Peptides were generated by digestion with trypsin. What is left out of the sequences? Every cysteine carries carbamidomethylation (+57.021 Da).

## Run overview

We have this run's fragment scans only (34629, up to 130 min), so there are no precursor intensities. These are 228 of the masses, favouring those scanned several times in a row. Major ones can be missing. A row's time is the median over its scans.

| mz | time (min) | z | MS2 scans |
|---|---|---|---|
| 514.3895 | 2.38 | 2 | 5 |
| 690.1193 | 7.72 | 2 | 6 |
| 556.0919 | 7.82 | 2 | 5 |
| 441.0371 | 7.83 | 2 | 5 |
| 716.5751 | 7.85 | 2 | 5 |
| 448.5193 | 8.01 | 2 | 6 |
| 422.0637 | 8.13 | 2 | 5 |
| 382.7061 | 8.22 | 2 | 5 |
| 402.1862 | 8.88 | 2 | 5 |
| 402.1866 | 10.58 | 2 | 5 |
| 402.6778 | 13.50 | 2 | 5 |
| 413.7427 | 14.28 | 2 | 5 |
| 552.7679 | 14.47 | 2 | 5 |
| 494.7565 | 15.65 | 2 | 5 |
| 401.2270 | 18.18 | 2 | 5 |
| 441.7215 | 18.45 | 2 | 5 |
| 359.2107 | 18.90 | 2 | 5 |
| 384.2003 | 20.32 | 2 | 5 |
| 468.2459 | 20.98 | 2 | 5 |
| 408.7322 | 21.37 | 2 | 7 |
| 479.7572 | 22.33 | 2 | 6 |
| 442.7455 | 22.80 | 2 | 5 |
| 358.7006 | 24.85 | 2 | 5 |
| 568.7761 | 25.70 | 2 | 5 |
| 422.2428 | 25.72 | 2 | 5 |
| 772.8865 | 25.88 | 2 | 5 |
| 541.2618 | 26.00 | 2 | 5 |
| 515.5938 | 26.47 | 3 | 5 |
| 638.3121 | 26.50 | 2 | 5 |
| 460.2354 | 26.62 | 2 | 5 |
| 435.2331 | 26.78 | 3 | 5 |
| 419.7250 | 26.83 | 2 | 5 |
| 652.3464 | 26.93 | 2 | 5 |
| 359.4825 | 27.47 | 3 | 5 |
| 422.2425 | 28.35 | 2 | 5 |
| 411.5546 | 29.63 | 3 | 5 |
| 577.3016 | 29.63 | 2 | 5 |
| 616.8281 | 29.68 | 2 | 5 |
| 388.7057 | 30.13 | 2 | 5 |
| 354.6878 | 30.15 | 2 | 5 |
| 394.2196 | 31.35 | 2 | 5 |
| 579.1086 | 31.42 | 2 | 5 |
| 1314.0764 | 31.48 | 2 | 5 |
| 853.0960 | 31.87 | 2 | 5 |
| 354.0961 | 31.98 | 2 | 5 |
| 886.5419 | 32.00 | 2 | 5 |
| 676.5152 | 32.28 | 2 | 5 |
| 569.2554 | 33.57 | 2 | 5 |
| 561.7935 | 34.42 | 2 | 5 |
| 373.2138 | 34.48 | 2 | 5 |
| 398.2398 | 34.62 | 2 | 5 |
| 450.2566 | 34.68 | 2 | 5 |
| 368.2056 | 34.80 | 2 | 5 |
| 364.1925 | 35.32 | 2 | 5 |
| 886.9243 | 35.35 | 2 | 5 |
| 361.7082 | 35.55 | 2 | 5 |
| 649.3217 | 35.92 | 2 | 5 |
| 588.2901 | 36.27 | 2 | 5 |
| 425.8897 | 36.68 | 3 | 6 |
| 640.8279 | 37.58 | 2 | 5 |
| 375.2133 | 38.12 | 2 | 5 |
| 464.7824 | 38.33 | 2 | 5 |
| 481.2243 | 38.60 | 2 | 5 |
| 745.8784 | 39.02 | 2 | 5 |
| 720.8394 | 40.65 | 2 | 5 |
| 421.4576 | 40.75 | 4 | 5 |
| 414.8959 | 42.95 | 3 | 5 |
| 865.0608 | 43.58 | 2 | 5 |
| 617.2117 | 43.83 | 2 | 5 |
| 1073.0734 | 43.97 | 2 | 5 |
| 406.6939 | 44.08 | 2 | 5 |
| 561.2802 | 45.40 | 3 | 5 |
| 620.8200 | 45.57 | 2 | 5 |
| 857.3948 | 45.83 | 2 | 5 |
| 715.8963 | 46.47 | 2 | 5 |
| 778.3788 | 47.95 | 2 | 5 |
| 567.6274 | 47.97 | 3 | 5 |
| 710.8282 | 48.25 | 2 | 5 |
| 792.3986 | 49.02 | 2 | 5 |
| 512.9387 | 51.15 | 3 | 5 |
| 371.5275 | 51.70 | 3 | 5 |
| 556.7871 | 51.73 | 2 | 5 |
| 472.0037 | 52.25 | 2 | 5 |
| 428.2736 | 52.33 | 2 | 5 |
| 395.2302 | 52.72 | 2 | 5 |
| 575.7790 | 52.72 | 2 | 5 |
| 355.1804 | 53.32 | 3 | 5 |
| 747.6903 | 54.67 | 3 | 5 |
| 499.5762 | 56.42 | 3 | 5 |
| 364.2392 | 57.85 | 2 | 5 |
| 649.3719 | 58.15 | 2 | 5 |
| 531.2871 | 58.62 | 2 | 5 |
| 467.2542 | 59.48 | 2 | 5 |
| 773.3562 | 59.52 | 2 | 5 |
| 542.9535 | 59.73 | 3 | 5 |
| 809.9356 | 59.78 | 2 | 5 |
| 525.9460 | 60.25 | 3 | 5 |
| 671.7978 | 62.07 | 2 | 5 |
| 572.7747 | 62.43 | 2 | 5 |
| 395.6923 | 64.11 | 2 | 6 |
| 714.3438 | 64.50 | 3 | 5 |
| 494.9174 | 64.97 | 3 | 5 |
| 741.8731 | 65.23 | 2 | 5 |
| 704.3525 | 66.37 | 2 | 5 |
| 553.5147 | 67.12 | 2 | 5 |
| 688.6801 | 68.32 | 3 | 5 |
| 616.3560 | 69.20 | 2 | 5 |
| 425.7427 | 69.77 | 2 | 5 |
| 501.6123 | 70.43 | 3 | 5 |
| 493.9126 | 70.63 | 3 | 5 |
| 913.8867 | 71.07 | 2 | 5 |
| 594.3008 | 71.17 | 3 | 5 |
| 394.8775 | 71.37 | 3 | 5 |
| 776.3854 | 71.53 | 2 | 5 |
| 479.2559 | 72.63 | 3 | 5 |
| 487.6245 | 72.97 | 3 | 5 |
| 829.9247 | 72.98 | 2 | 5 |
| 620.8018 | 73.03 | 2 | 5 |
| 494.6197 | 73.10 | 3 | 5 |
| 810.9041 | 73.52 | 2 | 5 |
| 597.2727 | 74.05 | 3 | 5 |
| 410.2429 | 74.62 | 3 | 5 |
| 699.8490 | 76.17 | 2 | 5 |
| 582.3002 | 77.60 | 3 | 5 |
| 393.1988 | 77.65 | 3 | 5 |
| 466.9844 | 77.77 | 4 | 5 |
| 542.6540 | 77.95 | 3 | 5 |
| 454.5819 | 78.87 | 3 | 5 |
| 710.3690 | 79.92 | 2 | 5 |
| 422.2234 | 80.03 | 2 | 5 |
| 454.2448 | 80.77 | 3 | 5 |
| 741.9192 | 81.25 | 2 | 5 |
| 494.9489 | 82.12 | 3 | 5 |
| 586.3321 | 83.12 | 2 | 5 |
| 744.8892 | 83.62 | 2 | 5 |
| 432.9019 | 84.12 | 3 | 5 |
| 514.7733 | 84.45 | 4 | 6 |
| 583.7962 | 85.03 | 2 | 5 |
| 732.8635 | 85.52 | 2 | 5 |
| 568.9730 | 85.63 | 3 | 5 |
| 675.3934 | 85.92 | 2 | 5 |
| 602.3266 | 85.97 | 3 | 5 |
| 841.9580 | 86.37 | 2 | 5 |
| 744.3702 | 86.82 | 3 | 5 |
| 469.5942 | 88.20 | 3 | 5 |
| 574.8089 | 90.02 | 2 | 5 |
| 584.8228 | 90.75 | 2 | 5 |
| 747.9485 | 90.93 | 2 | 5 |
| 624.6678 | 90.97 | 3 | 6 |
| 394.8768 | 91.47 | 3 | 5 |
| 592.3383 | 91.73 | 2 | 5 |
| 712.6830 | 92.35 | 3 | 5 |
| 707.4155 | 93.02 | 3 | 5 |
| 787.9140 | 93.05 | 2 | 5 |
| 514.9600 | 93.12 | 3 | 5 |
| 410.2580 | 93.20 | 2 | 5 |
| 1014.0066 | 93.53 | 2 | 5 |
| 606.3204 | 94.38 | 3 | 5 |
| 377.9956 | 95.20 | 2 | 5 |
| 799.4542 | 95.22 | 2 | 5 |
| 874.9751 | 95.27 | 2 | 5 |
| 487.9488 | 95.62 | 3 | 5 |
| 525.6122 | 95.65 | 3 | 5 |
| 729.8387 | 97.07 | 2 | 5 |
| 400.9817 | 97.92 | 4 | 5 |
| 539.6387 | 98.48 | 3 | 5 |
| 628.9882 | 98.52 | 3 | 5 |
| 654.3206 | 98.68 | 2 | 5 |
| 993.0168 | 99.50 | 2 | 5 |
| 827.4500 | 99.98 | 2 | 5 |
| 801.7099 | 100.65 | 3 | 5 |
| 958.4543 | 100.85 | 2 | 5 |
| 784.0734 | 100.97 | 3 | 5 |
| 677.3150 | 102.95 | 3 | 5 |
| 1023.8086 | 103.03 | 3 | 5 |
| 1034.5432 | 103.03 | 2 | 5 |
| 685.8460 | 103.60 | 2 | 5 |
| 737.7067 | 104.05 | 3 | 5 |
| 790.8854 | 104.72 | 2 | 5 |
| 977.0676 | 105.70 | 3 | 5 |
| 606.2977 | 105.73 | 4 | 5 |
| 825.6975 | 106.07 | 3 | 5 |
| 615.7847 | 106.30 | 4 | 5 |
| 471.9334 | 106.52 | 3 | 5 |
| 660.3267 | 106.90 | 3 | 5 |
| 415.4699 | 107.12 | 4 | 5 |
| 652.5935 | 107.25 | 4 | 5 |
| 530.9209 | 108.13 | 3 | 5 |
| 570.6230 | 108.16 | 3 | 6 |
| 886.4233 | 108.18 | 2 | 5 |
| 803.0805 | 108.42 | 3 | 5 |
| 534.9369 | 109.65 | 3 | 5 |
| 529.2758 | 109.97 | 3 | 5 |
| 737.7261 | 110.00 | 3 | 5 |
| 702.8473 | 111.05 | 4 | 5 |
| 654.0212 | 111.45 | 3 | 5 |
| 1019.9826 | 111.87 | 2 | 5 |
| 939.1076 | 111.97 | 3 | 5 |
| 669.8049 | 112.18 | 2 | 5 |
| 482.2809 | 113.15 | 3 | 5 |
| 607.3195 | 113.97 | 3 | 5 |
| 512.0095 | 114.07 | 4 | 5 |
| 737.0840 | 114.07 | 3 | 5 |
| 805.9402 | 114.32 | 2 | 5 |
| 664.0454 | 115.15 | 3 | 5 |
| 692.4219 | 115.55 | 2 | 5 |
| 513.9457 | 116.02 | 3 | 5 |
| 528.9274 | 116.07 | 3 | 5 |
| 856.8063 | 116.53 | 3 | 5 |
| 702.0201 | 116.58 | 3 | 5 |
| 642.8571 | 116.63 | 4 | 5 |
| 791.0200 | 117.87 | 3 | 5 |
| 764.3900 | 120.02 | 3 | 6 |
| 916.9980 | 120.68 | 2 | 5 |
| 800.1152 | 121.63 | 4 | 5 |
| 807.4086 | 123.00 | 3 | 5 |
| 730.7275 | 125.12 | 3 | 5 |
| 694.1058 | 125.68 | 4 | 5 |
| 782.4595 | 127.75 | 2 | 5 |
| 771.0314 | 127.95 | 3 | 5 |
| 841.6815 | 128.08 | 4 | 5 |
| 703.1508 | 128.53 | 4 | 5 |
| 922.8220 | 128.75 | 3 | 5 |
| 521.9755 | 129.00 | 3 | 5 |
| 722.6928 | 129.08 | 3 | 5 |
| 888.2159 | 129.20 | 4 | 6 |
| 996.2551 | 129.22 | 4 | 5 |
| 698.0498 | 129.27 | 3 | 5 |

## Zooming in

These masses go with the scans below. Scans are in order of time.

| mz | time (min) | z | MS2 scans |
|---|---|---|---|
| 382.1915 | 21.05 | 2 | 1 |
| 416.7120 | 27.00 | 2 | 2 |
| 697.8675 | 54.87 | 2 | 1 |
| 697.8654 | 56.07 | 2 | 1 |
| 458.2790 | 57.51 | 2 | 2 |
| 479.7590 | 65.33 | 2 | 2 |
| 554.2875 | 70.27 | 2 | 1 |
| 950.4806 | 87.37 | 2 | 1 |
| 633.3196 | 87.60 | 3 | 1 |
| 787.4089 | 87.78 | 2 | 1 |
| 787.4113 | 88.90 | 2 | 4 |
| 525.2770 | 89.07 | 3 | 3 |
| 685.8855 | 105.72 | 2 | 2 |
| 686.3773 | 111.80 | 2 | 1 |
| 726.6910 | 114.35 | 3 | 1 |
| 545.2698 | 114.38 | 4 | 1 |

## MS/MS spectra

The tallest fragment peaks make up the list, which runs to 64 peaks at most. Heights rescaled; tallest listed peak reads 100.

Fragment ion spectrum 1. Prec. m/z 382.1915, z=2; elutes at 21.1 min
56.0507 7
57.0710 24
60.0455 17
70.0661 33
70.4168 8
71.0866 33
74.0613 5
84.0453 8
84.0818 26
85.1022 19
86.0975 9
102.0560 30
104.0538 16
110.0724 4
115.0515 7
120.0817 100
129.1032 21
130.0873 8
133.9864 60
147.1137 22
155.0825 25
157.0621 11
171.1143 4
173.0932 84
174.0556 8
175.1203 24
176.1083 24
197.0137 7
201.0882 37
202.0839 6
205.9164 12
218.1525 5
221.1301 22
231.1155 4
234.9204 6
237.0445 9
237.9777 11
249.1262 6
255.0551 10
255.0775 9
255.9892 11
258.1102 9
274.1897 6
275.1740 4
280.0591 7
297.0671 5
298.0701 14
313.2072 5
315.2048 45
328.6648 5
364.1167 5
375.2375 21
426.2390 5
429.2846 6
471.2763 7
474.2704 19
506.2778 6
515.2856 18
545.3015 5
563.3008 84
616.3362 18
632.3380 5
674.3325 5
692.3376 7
Interpreted peaks: y(5)+ at 563.30; a(2)+ at 173.09; b(2)+ at 201.09; imm(E) at 102.06; y(1)+ at 175.12; y(3)+ at 375.24; imm(M) at 104.05; b(3)+ at 258.11; imm(E-H2O) at 84.05; y(6)+ at 692.34; y(2)+ at 274.19; y(4)+ at 506.28; imm(T) at 74.06; y(6)-H2O+ at 674.33
Peptide call: AEGMTVR [0.99]

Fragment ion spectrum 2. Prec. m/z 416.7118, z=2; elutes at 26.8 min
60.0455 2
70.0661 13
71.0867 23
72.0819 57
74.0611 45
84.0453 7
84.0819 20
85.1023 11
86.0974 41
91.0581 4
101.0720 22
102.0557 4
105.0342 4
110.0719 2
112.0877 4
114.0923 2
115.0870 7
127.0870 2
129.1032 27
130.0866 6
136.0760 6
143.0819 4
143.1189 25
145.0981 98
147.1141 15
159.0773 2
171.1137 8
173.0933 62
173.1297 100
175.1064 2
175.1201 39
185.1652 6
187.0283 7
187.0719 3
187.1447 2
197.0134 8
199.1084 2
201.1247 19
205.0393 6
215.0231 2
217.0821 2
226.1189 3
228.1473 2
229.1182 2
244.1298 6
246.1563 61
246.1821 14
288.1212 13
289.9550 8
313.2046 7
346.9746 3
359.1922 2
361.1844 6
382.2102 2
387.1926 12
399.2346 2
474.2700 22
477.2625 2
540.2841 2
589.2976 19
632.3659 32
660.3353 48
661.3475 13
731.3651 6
Interpreted peaks: a(2)+ at 145.10; b(2)+ at 173.09; y(2)+ at 246.16; y(6)+ at 660.34; a(1)+ at 74.06; imm(L/I) at 86.10; y(1)+ at 175.12; y(4)+ at 474.27; y(5)+ at 589.30; internal DL-CO at 201.12; internal AA-CO at 115.09; b(3)+ at 244.13; y(3)+ at 361.18; internal AA at 143.08; imm(R-NH3) at 112.09; internal AD at 187.07; b(3)-H2O+ at 226.12; internal AD-CO at 159.08; y(2)-H2O+ at 228.15; internal DL at 229.12
Peptide call: TAADLDAR [0.99]

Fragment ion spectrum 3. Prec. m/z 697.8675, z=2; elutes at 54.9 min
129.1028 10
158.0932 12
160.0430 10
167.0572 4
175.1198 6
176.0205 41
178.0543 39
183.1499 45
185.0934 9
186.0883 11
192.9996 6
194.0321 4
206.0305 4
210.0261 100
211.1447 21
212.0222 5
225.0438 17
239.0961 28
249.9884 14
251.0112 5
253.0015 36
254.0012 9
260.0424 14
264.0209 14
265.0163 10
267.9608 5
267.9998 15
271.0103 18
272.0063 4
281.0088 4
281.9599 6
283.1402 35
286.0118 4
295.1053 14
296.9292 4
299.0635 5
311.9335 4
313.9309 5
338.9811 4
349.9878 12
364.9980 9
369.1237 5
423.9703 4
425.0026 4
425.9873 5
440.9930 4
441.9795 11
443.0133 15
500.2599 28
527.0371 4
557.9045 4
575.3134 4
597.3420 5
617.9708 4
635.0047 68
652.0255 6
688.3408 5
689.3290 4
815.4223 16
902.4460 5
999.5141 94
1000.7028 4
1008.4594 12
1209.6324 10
Interpreted peaks: y(10)+ at 999.51; b(3)+ at 283.14; y(10)++ at 500.26; y(8)+ at 815.42; a(2)+ at 158.09; b(2)+ at 186.09; y(12)+ at 1209.63; y(1)-H2O+ at 129.10; y(9)+ at 902.45
Peptide call: NAPIPSPNAASVEK [0.90]

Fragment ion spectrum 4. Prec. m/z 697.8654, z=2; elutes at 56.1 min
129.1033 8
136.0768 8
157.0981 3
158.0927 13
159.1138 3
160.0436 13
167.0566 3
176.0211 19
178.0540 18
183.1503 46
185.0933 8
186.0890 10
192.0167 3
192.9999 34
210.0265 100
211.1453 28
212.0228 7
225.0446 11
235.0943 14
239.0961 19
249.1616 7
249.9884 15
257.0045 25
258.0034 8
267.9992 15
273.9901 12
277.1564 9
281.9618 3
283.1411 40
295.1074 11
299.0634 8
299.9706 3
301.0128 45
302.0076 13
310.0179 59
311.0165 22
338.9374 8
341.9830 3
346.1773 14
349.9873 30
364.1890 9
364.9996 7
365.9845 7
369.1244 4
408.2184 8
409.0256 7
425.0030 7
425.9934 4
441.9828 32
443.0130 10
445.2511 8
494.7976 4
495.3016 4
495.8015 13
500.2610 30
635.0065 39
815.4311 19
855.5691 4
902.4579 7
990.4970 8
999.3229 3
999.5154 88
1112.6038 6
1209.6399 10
Same precursor as scan 3. Recurring here: that scan's b(2)+, b(3)+, y(8)+, y(9)+, y(10)+, y(10)++ and y(12)+.
Interpreted peaks: y(10)+ at 999.52; b(3)+ at 283.14; y(10)++ at 500.26; y(8)+ at 815.43; a(2)+ at 158.09; b(2)+ at 186.09; y(12)+ at 1209.64; y(8)++ at 408.22; y(1)-H2O+ at 129.10; y(9)+ at 902.46; y(11)+ at 1112.60
Peptide call: NAPIPSPNAASVEK [0.90]

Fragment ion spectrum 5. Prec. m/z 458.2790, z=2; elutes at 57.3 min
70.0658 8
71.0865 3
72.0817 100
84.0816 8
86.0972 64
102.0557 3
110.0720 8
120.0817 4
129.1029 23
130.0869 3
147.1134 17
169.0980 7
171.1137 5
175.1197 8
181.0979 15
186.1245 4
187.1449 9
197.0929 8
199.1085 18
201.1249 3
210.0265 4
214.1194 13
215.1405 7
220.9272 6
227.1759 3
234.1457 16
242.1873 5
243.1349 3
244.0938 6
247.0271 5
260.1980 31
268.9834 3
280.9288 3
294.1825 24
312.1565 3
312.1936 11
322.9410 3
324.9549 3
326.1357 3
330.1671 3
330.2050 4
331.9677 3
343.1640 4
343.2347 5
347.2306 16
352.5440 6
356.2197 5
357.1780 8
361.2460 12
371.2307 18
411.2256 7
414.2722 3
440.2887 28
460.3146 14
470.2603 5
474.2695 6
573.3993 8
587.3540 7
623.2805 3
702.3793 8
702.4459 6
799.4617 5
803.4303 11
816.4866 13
Interpreted peaks: imm(V) at 72.08; imm(L/I) at 86.10; y(1)-H2O+ at 129.10; y(1)+ at 147.11; y(2)+ at 234.15; y(3)+ at 347.23; y(4)+ at 460.31; y(7)+ at 816.49; b(2)+ at 214.12; internal NEL at 357.18; imm(K-NH3) at 84.08; b(2)-NH3+ at 197.09; y(5)+ at 573.40; internal NE at 244.09; y(6)+ at 702.45; internal ELI at 356.22; y(7)-NH3+ at 799.46; internal NELI at 470.26; b(3)+ at 343.16; a(2)+ at 186.12; y(3)-NH3+ at 330.21; internal EL at 243.13; internal LS at 201.12; y(1)-NH3+ at 130.09; b(3)-NH3+ at 326.14; internal LI at 227.18; imm(E) at 102.06
Peptide call: VNELILSK [0.99]
Another precursor seems to contribute: ITDIALDR/2 at m/z 458.76, with y(1)+ at 175.12; b(2)+ at 215.14; b(3)+ at 330.17; y(4)+ at 474.27; y(5)+ at 587.35; y(6)+ at 702.38; y(7)+ at 803.43

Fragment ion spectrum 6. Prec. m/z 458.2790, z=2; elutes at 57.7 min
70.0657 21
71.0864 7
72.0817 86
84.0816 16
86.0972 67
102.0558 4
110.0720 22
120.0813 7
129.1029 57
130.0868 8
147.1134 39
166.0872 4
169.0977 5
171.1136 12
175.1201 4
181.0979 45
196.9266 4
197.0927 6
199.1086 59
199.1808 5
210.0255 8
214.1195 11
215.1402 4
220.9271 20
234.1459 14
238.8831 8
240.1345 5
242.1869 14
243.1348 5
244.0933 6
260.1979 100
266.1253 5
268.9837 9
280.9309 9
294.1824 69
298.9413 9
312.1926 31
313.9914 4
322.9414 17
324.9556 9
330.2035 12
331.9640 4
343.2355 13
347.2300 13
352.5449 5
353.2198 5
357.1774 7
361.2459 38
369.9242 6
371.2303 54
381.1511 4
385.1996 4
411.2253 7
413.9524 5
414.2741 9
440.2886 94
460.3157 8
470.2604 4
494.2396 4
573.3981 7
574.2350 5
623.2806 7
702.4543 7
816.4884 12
The same precursor as scan 5 and at about the same time. Shared peaks include scan 5's b(2)+, y(1)+, y(2)+, y(3)+, y(4)+, y(5)+ and y(7)+.
Interpreted peaks: imm(V) at 72.08; imm(L/I) at 86.10; y(1)-H2O+ at 129.10; y(1)+ at 147.11; imm(K-NH3) at 84.08; y(2)+ at 234.15; y(3)+ at 347.23; y(7)+ at 816.49; y(3)-NH3+ at 330.20; b(2)+ at 214.12; y(4)+ at 460.32; y(1)-NH3+ at 130.09; internal NEL at 357.18; y(5)+ at 573.40; b(2)-NH3+ at 197.09; internal NELI at 470.26; imm(E) at 102.06
Peptide call: VNELILSK [0.99]

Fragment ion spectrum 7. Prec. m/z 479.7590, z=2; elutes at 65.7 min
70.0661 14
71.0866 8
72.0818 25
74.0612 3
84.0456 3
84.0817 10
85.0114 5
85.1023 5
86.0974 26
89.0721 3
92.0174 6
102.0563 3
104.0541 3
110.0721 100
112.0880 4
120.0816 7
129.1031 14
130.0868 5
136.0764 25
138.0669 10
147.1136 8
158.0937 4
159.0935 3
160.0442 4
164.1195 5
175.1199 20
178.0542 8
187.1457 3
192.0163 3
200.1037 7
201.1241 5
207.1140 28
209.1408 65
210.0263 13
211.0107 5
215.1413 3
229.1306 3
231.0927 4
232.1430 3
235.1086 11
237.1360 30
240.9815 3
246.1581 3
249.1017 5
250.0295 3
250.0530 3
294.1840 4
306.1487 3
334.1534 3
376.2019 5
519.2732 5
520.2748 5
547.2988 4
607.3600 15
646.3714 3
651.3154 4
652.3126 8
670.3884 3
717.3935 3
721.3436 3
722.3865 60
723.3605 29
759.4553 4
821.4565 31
Interpreted peaks: imm(H) at 110.07; a(2)+ at 209.14; y(6)+ at 722.39; y(7)+ at 821.46; b(2)+ at 237.14; imm(L/I) at 86.10; imm(V) at 72.08; y(1)+ at 175.12; y(5)+ at 607.36; imm(F) at 120.08; y(3)-NH3+ at 376.20; y(1)-NH3+ at 158.09; imm(R-NH3) at 112.09; internal TI at 215.14; imm(T) at 74.06; y(2)+ at 246.16; internal TI-CO at 187.15; b(3)-H2O+ at 334.15; y(2)-NH3+ at 229.13
Peptide call: HVDTIFAR [0.99]

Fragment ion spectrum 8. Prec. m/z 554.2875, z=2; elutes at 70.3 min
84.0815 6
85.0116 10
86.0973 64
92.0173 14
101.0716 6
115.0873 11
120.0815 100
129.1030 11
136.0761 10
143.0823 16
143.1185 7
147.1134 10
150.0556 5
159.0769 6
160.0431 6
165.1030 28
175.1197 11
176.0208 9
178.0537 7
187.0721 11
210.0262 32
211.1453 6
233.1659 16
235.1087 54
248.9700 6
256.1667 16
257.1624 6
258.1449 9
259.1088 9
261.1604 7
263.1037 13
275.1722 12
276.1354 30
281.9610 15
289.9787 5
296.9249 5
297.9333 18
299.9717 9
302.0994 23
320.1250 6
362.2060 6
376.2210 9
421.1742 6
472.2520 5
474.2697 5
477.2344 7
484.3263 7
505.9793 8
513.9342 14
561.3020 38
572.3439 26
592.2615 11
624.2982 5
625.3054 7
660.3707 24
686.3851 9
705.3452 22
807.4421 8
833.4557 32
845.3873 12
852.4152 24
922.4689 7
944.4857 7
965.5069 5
Interpreted peaks: imm(F) at 120.08; imm(L/I) at 86.10; y(7)+ at 852.42; y(6)+ at 705.35; b(2)+ at 143.08; b(3)+ at 256.17; y(2)+ at 275.17; y(1)-H2O+ at 129.10; a(2)+ at 115.09; y(5)+ at 592.26; y(1)+ at 147.11; y(2)-NH3+ at 258.14; y(4)+ at 477.23; y(3)+ at 362.21; y(2)-H2O+ at 257.16; imm(K-NH3) at 84.08; imm(Q) at 101.07; y(8)+ at 965.51
Peptide call: AALFIDDSQK [0.99]
Another precursor seems to contribute: ADDFVSVAER/2 at m/z 554.77, with y(1)+ at 175.12; b(2)+ at 187.07; b(3)+ at 302.10; y(4)+ at 474.27; y(5)+ at 561.30; y(6)+ at 660.37; y(7)+ at 807.44; y(8)+ at 922.47

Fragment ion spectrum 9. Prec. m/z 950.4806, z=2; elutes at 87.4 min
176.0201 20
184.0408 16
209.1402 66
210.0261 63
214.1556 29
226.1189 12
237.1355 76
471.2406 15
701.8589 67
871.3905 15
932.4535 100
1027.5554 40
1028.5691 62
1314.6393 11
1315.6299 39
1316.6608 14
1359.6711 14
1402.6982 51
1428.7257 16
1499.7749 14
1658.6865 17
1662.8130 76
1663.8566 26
Interpreted peaks: b(2)+ at 237.14; a(2)+ at 209.14; y(10)+ at 1027.56; b(8)+ at 871.39; b(4)+ at 471.24; y(13)+ at 1314.64
Peptide call: HVYAIGDDPEAAQLSGVR at M+2 [0.60]; else something else [0.40]

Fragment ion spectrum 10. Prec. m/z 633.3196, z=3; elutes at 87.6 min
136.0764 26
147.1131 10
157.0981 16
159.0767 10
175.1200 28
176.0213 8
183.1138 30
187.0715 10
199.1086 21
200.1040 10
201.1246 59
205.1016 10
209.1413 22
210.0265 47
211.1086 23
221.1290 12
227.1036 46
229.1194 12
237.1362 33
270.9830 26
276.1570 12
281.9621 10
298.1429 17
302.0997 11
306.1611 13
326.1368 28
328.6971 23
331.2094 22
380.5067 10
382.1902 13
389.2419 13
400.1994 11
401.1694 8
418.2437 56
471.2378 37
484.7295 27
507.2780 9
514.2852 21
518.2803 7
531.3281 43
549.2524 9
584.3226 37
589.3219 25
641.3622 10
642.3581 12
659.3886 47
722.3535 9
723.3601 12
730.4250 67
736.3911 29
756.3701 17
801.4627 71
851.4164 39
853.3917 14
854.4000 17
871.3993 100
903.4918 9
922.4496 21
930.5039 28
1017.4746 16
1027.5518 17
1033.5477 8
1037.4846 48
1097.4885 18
Interpreted peaks: b(8)+ at 871.40; y(8)+ at 801.46; y(7)+ at 730.43; internal LS at 201.12; y(4)+ at 418.24; y(6)+ at 659.39; internal PE at 227.10; y(5)+ at 531.33; b(4)+ at 471.24; b(5)+ at 584.32; b(2)+ at 237.14; internal LS-H2O at 183.11; y(9)+ at 930.50; y(1)+ at 175.12; b(9)++ at 484.73; imm(Y) at 136.08; a(2)+ at 209.14; y(3)+ at 331.21; internal PE-CO at 199.11; y(10)++ at 514.29; b(10)+ at 1097.49; y(10)+ at 1027.55; b(7)+ at 756.37; internal PEA at 298.14; internal GV at 157.10; b(8)-H2O+ at 853.39; b(3)-H2O+ at 382.19; y(6)-NH3+ at 642.36; b(3)+ at 400.20; internal AQ at 200.10; b(10)++ at 549.25; internal IGDD at 401.17
Peptide call: HVYAIGDDPEAAQLSGVR [0.99]

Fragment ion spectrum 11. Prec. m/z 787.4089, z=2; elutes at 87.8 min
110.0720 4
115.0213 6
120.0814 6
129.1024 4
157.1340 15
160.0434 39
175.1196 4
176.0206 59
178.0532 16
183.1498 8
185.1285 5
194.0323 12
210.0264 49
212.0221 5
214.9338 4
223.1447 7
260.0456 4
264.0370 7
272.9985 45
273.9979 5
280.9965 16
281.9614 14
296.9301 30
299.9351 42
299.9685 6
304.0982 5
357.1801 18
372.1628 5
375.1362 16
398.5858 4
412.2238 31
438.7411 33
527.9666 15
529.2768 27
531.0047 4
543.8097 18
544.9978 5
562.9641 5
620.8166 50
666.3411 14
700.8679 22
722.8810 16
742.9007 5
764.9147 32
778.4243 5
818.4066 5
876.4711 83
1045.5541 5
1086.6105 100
Interpreted peaks: y(10)+ at 1086.61; y(8)+ at 876.47; y(8)++ at 438.74; y(5)+ at 529.28; y(10)++ at 543.81; b(4)+ at 357.18; a(2)+ at 157.13; y(6)+ at 666.34; y(14)-H2O++ at 742.90; internal DGM at 304.10; b(10)+ at 1045.55; b(2)+ at 185.13; y(1)+ at 175.12; imm(H) at 110.07
Peptide call: AIDGMPIPLHPGAER [0.99]

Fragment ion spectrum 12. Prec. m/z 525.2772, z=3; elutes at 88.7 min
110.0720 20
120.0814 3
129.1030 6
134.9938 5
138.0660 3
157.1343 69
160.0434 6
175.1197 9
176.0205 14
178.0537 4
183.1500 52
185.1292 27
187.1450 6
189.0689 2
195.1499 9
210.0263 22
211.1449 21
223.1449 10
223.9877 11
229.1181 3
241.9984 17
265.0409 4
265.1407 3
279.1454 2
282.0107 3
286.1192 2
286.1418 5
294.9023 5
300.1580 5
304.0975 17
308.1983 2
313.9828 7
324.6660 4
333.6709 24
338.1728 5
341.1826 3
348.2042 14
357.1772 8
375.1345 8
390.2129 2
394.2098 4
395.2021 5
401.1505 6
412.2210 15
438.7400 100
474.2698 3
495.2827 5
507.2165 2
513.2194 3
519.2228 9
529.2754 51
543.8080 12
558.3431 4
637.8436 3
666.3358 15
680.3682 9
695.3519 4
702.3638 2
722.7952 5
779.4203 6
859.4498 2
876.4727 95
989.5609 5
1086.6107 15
The same neutral mass as scan 11, at another charge. The peaks in common include that scan's b(4)+, y(1)+, y(5)+, y(6)+, y(8)+, y(8)++, y(10)+ and y(10)++.
Interpreted peaks: y(8)++ at 438.74; y(8)+ at 876.47; a(2)+ at 157.13; internal PI-CO at 183.15; y(5)+ at 529.28; b(2)+ at 185.13; y(6)++ at 333.67; internal PI at 211.14; imm(H) at 110.07; internal DGM at 304.10; y(6)+ at 666.34; y(10)+ at 1086.61; internal PLH at 348.20; y(10)++ at 543.81; y(1)+ at 175.12; b(4)+ at 357.18; internal DGMP at 401.15; y(7)+ at 779.42; b(3)+ at 300.16; internal IDG at 286.14; y(9)+ at 989.56; y(9)++ at 495.28; y(13)++ at 695.35; y(6)-H2O++ at 324.67; internal PIPLH at 558.34; internal ID at 229.12; y(12)++ at 637.84; y(5)++ at 265.14; y(8)-NH3+ at 859.45; internal PIP at 308.20; y(7)++ at 390.21; internal GM at 189.07
Peptide call: AIDGMPIPLHPGAER [0.99]

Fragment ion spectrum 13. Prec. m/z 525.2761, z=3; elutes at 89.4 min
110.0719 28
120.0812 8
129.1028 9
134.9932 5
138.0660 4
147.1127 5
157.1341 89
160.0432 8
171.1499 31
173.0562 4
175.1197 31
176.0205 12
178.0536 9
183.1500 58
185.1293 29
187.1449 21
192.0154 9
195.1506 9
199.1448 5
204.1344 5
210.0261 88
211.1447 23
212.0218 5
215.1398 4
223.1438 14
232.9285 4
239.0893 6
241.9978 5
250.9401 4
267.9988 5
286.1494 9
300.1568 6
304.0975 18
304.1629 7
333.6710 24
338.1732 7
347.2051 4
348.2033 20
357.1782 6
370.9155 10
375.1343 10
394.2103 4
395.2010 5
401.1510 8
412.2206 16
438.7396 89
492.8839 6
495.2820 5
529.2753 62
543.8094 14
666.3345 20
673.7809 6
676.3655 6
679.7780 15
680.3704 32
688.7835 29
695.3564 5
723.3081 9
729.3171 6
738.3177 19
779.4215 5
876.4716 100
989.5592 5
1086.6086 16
The same neutral mass as scan 11, at another charge, but 2 min later. Shared peaks include scan 11's b(4)+, y(1)+, y(5)+, y(6)+, y(8)+, y(8)++, y(10)+ and y(10)++.
Interpreted peaks: y(8)+ at 876.47; y(8)++ at 438.74; a(2)+ at 157.13; y(5)+ at 529.28; internal PI-CO at 183.15; y(1)+ at 175.12; b(2)+ at 185.13; imm(H) at 110.07; y(6)++ at 333.67; internal PI at 211.14; y(6)+ at 666.33; internal PLH at 348.20; internal DGM at 304.10; y(10)+ at 1086.61; y(10)++ at 543.81; y(2)-H2O+ at 286.15; internal DGMP at 401.15; y(2)+ at 304.16; b(4)+ at 357.18; b(3)+ at 300.16; y(7)+ at 779.42; y(13)++ at 695.36; y(9)++ at 495.28; y(9)+ at 989.56; internal DG at 173.06
Peptide call: AIDGMPIPLHPGAER [0.99]

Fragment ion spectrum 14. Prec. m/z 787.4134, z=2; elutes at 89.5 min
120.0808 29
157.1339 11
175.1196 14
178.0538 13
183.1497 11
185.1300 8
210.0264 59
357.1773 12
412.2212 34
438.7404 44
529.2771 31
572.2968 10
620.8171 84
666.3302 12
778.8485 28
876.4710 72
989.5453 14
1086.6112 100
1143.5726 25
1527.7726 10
Same neutral mass as scan 12, in a different charge state. Recurring here: that scan's b(4)+, y(1)+, y(5)+, y(6)+, y(8)+, y(8)++, y(9)+ and y(10)+.
Interpreted peaks: y(10)+ at 1086.61; y(8)+ at 876.47; y(8)++ at 438.74; y(5)+ at 529.28; y(9)+ at 989.55; y(1)+ at 175.12; y(6)+ at 666.33; b(4)+ at 357.18; a(2)+ at 157.13; b(2)+ at 185.13
Peptide call: AIDGMPIPLHPGAER [0.99]

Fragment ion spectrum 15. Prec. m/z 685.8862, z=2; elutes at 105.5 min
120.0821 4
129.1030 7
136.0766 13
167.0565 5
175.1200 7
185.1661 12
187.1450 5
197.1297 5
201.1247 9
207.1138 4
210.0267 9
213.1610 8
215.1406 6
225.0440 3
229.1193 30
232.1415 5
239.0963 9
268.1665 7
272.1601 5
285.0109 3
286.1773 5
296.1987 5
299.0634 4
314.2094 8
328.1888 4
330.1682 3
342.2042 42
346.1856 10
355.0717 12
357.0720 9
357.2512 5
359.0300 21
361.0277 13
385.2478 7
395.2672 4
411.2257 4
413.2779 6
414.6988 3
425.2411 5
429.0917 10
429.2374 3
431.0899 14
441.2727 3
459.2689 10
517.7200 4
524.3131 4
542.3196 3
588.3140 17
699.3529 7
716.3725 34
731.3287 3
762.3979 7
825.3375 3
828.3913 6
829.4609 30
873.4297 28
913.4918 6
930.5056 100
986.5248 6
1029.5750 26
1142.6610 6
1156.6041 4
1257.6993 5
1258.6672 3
Interpreted peaks: y(8)+ at 930.51; b(3)+ at 342.20; y(6)+ at 716.37; b(2)+ at 229.12; y(7)+ at 829.46; y(9)+ at 1029.58; y(5)+ at 588.31; internal LV-CO at 185.17; y(4)+ at 459.27; y(3)+ at 346.19; a(2)+ at 201.12; internal LV at 213.16; a(3)+ at 314.21; y(1)+ at 175.12; y(6)-NH3+ at 699.35; internal TL at 215.14; y(10)+ at 1142.66; a(4)+ at 413.28; internal TL-CO at 187.15; internal TL-H2O at 197.13; y(2)+ at 232.14; b(5)-H2O+ at 524.31; internal DLV at 328.19; internal DLVT at 429.24; b(4)+ at 441.27; b(5)+ at 542.32
Peptide call: LDLVTLQELNGR [0.99]

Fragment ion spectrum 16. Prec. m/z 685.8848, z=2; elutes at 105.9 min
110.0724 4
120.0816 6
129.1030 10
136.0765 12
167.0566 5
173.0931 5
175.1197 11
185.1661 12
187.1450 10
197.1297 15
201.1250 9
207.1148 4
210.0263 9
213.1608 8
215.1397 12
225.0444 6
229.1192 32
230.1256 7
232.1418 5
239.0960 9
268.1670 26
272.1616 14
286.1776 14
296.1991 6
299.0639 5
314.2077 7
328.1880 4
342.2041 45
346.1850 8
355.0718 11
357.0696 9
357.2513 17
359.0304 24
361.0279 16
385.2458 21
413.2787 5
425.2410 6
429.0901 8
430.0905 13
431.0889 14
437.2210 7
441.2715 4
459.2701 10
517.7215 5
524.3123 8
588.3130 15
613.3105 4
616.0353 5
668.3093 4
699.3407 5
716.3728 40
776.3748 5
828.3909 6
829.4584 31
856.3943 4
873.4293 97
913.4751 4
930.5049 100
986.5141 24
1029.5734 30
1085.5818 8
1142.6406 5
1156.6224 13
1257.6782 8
Same precursor as scan 15 and at about the same time. Recurring here: that scan's y(2)+, y(3)+, y(4)+, y(5)+, y(6)+, y(7)+, y(8)+ and y(9)+.
Interpreted peaks: y(8)+ at 930.50; b(3)+ at 342.20; y(6)+ at 716.37; b(2)+ at 229.12; y(7)+ at 829.46; y(9)+ at 1029.57; y(5)+ at 588.31; internal TL-H2O at 197.13; internal LV-CO at 185.17; internal TL at 215.14; y(1)+ at 175.12; internal TL-CO at 187.15; y(4)+ at 459.27; a(2)+ at 201.13; internal LV at 213.16; y(3)+ at 346.19; b(5)-H2O+ at 524.31; y(11)+ at 1257.68; a(3)+ at 314.21; y(2)+ at 232.14; y(6)-NH3+ at 699.34; a(4)+ at 413.28; y(8)-NH3+ at 913.48; internal DLV at 328.19; b(4)+ at 441.27
Peptide call: LDLVTLQELNGR [0.99]

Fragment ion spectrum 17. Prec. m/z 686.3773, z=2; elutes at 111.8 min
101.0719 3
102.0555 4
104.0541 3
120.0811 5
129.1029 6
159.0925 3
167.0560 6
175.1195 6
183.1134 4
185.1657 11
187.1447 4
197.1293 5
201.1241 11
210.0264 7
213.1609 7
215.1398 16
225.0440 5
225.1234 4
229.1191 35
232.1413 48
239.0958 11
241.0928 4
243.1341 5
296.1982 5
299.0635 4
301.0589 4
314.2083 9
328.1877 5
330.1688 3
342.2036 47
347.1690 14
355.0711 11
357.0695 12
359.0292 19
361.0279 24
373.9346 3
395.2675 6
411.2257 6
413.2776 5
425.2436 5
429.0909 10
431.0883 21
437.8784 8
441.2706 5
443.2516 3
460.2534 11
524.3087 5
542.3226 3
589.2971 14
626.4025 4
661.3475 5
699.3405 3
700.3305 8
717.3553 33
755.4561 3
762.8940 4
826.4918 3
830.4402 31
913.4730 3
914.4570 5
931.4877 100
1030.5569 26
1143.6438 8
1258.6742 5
Against scan 15, this peptide measures about 0.98 Da heavier. Recurring here: that scan's b(2)+, b(3)+, b(4)+, b(5)+, y(1)+ and y(2)+. Shifted by that mass: scan 15's y(3)+ to 347.17, y(4)+ to 460.25, y(5)+ to 589.30, y(6)+ to 717.36, y(7)+ to 830.44.
Interpreted peaks: y(8)+ at 931.49; y(2)+ at 232.14; b(3)+ at 342.20; b(2)+ at 229.12; y(6)+ at 717.36; y(7)+ at 830.44; y(9)+ at 1030.56; internal TL at 215.14; y(5)+ at 589.30; y(3)+ at 347.17; internal LV-CO at 185.17; y(4)+ at 460.25; a(2)+ at 201.12; a(3)+ at 314.21; y(10)+ at 1143.64; y(6)-NH3+ at 700.33; internal LV at 213.16; y(1)+ at 175.12; internal TL-H2O at 197.13; a(4)+ at 413.28; internal DLV at 328.19; b(5)-H2O+ at 524.31; y(8)-NH3+ at 914.46; y(11)+ at 1258.67; b(4)+ at 441.27; internal EL at 243.13; imm(E) at 102.06; internal EL-H2O at 225.12; internal TL-CO at 187.14; y(6)-H2O+ at 699.34; b(5)+ at 542.32; y(8)-H2O+ at 913.47; imm(Q) at 101.07
Peptide call: LDLVTLQELN(+0.98)GR [0.99]

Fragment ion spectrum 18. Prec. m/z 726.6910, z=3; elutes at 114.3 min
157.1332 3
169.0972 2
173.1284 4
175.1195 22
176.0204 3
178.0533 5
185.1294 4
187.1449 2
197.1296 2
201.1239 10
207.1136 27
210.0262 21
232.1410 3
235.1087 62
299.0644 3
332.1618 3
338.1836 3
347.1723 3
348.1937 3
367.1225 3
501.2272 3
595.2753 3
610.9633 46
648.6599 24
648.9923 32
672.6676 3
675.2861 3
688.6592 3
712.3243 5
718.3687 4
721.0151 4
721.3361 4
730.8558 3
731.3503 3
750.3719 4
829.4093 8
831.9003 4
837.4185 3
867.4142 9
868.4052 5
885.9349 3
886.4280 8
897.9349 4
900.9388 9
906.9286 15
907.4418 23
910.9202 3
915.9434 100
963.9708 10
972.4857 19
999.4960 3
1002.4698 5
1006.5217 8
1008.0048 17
Interpreted peaks: nothing assigned
Peptide call: unknown

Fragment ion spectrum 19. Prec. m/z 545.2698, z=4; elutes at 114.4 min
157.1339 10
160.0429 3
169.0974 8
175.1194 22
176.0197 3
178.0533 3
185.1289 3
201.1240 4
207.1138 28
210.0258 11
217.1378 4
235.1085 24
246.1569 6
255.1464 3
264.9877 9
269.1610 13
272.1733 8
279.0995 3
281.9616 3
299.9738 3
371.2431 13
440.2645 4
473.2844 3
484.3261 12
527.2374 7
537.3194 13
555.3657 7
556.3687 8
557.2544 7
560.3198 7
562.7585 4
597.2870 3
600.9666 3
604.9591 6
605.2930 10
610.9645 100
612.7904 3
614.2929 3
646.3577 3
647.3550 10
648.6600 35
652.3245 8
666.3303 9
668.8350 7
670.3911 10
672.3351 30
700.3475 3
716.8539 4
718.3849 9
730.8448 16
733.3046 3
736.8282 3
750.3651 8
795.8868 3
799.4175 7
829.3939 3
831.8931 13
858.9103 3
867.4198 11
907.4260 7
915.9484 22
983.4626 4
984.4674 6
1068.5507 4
Interpreted peaks: a(2)+ at 207.11; b(2)+ at 235.11; y(17)++ at 915.95; y(1)+ at 175.12; y(15)++ at 831.89; y(16)++ at 867.42; y(6)+ at 647.36; y(7)+ at 718.38; y(14)++ at 750.37; y(13)++ at 668.84; y(5)+ at 560.32; y(10)++ at 527.24; y(17)-NH3++ at 907.43; y(2)+ at 246.16; y(11)++ at 562.76; y(16)-NH3++ at 858.91; y(4)+ at 473.28
Peptide call: YALPAYYIVAPAEASSNLAR, carrying a calcium ion in place of two protons (+37.947 Da) at an undetermined site [0.90]

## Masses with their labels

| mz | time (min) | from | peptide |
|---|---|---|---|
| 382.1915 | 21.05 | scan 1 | AEGMTVR |
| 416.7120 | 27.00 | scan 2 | TAADLDAR |
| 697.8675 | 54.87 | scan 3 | NAPIPSPNAASVEK |
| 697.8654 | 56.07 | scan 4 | NAPIPSPNAASVEK |
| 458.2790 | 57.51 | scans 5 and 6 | VNELILSK |
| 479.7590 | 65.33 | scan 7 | HVDTIFAR |
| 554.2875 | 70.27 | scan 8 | AALFIDDSQK |
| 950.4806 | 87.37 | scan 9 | HVYAIGDDPEAAQLSGVR at M+2 (uncertain) |
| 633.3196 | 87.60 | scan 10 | HVYAIGDDPEAAQLSGVR |
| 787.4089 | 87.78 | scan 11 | AIDGMPIPLHPGAER |
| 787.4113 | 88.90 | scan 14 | AIDGMPIPLHPGAER |
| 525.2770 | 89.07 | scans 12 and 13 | AIDGMPIPLHPGAER |
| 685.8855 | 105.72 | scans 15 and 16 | LDLVTLQELNGR |
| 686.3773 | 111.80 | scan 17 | LDLVTLQELN(+0.98)GR |
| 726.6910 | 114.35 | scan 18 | no label |
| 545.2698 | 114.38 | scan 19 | YALPAYYIVAPAEASSNLAR with a calcium ion in place of two protons (+37.947 Da); the site is not settled |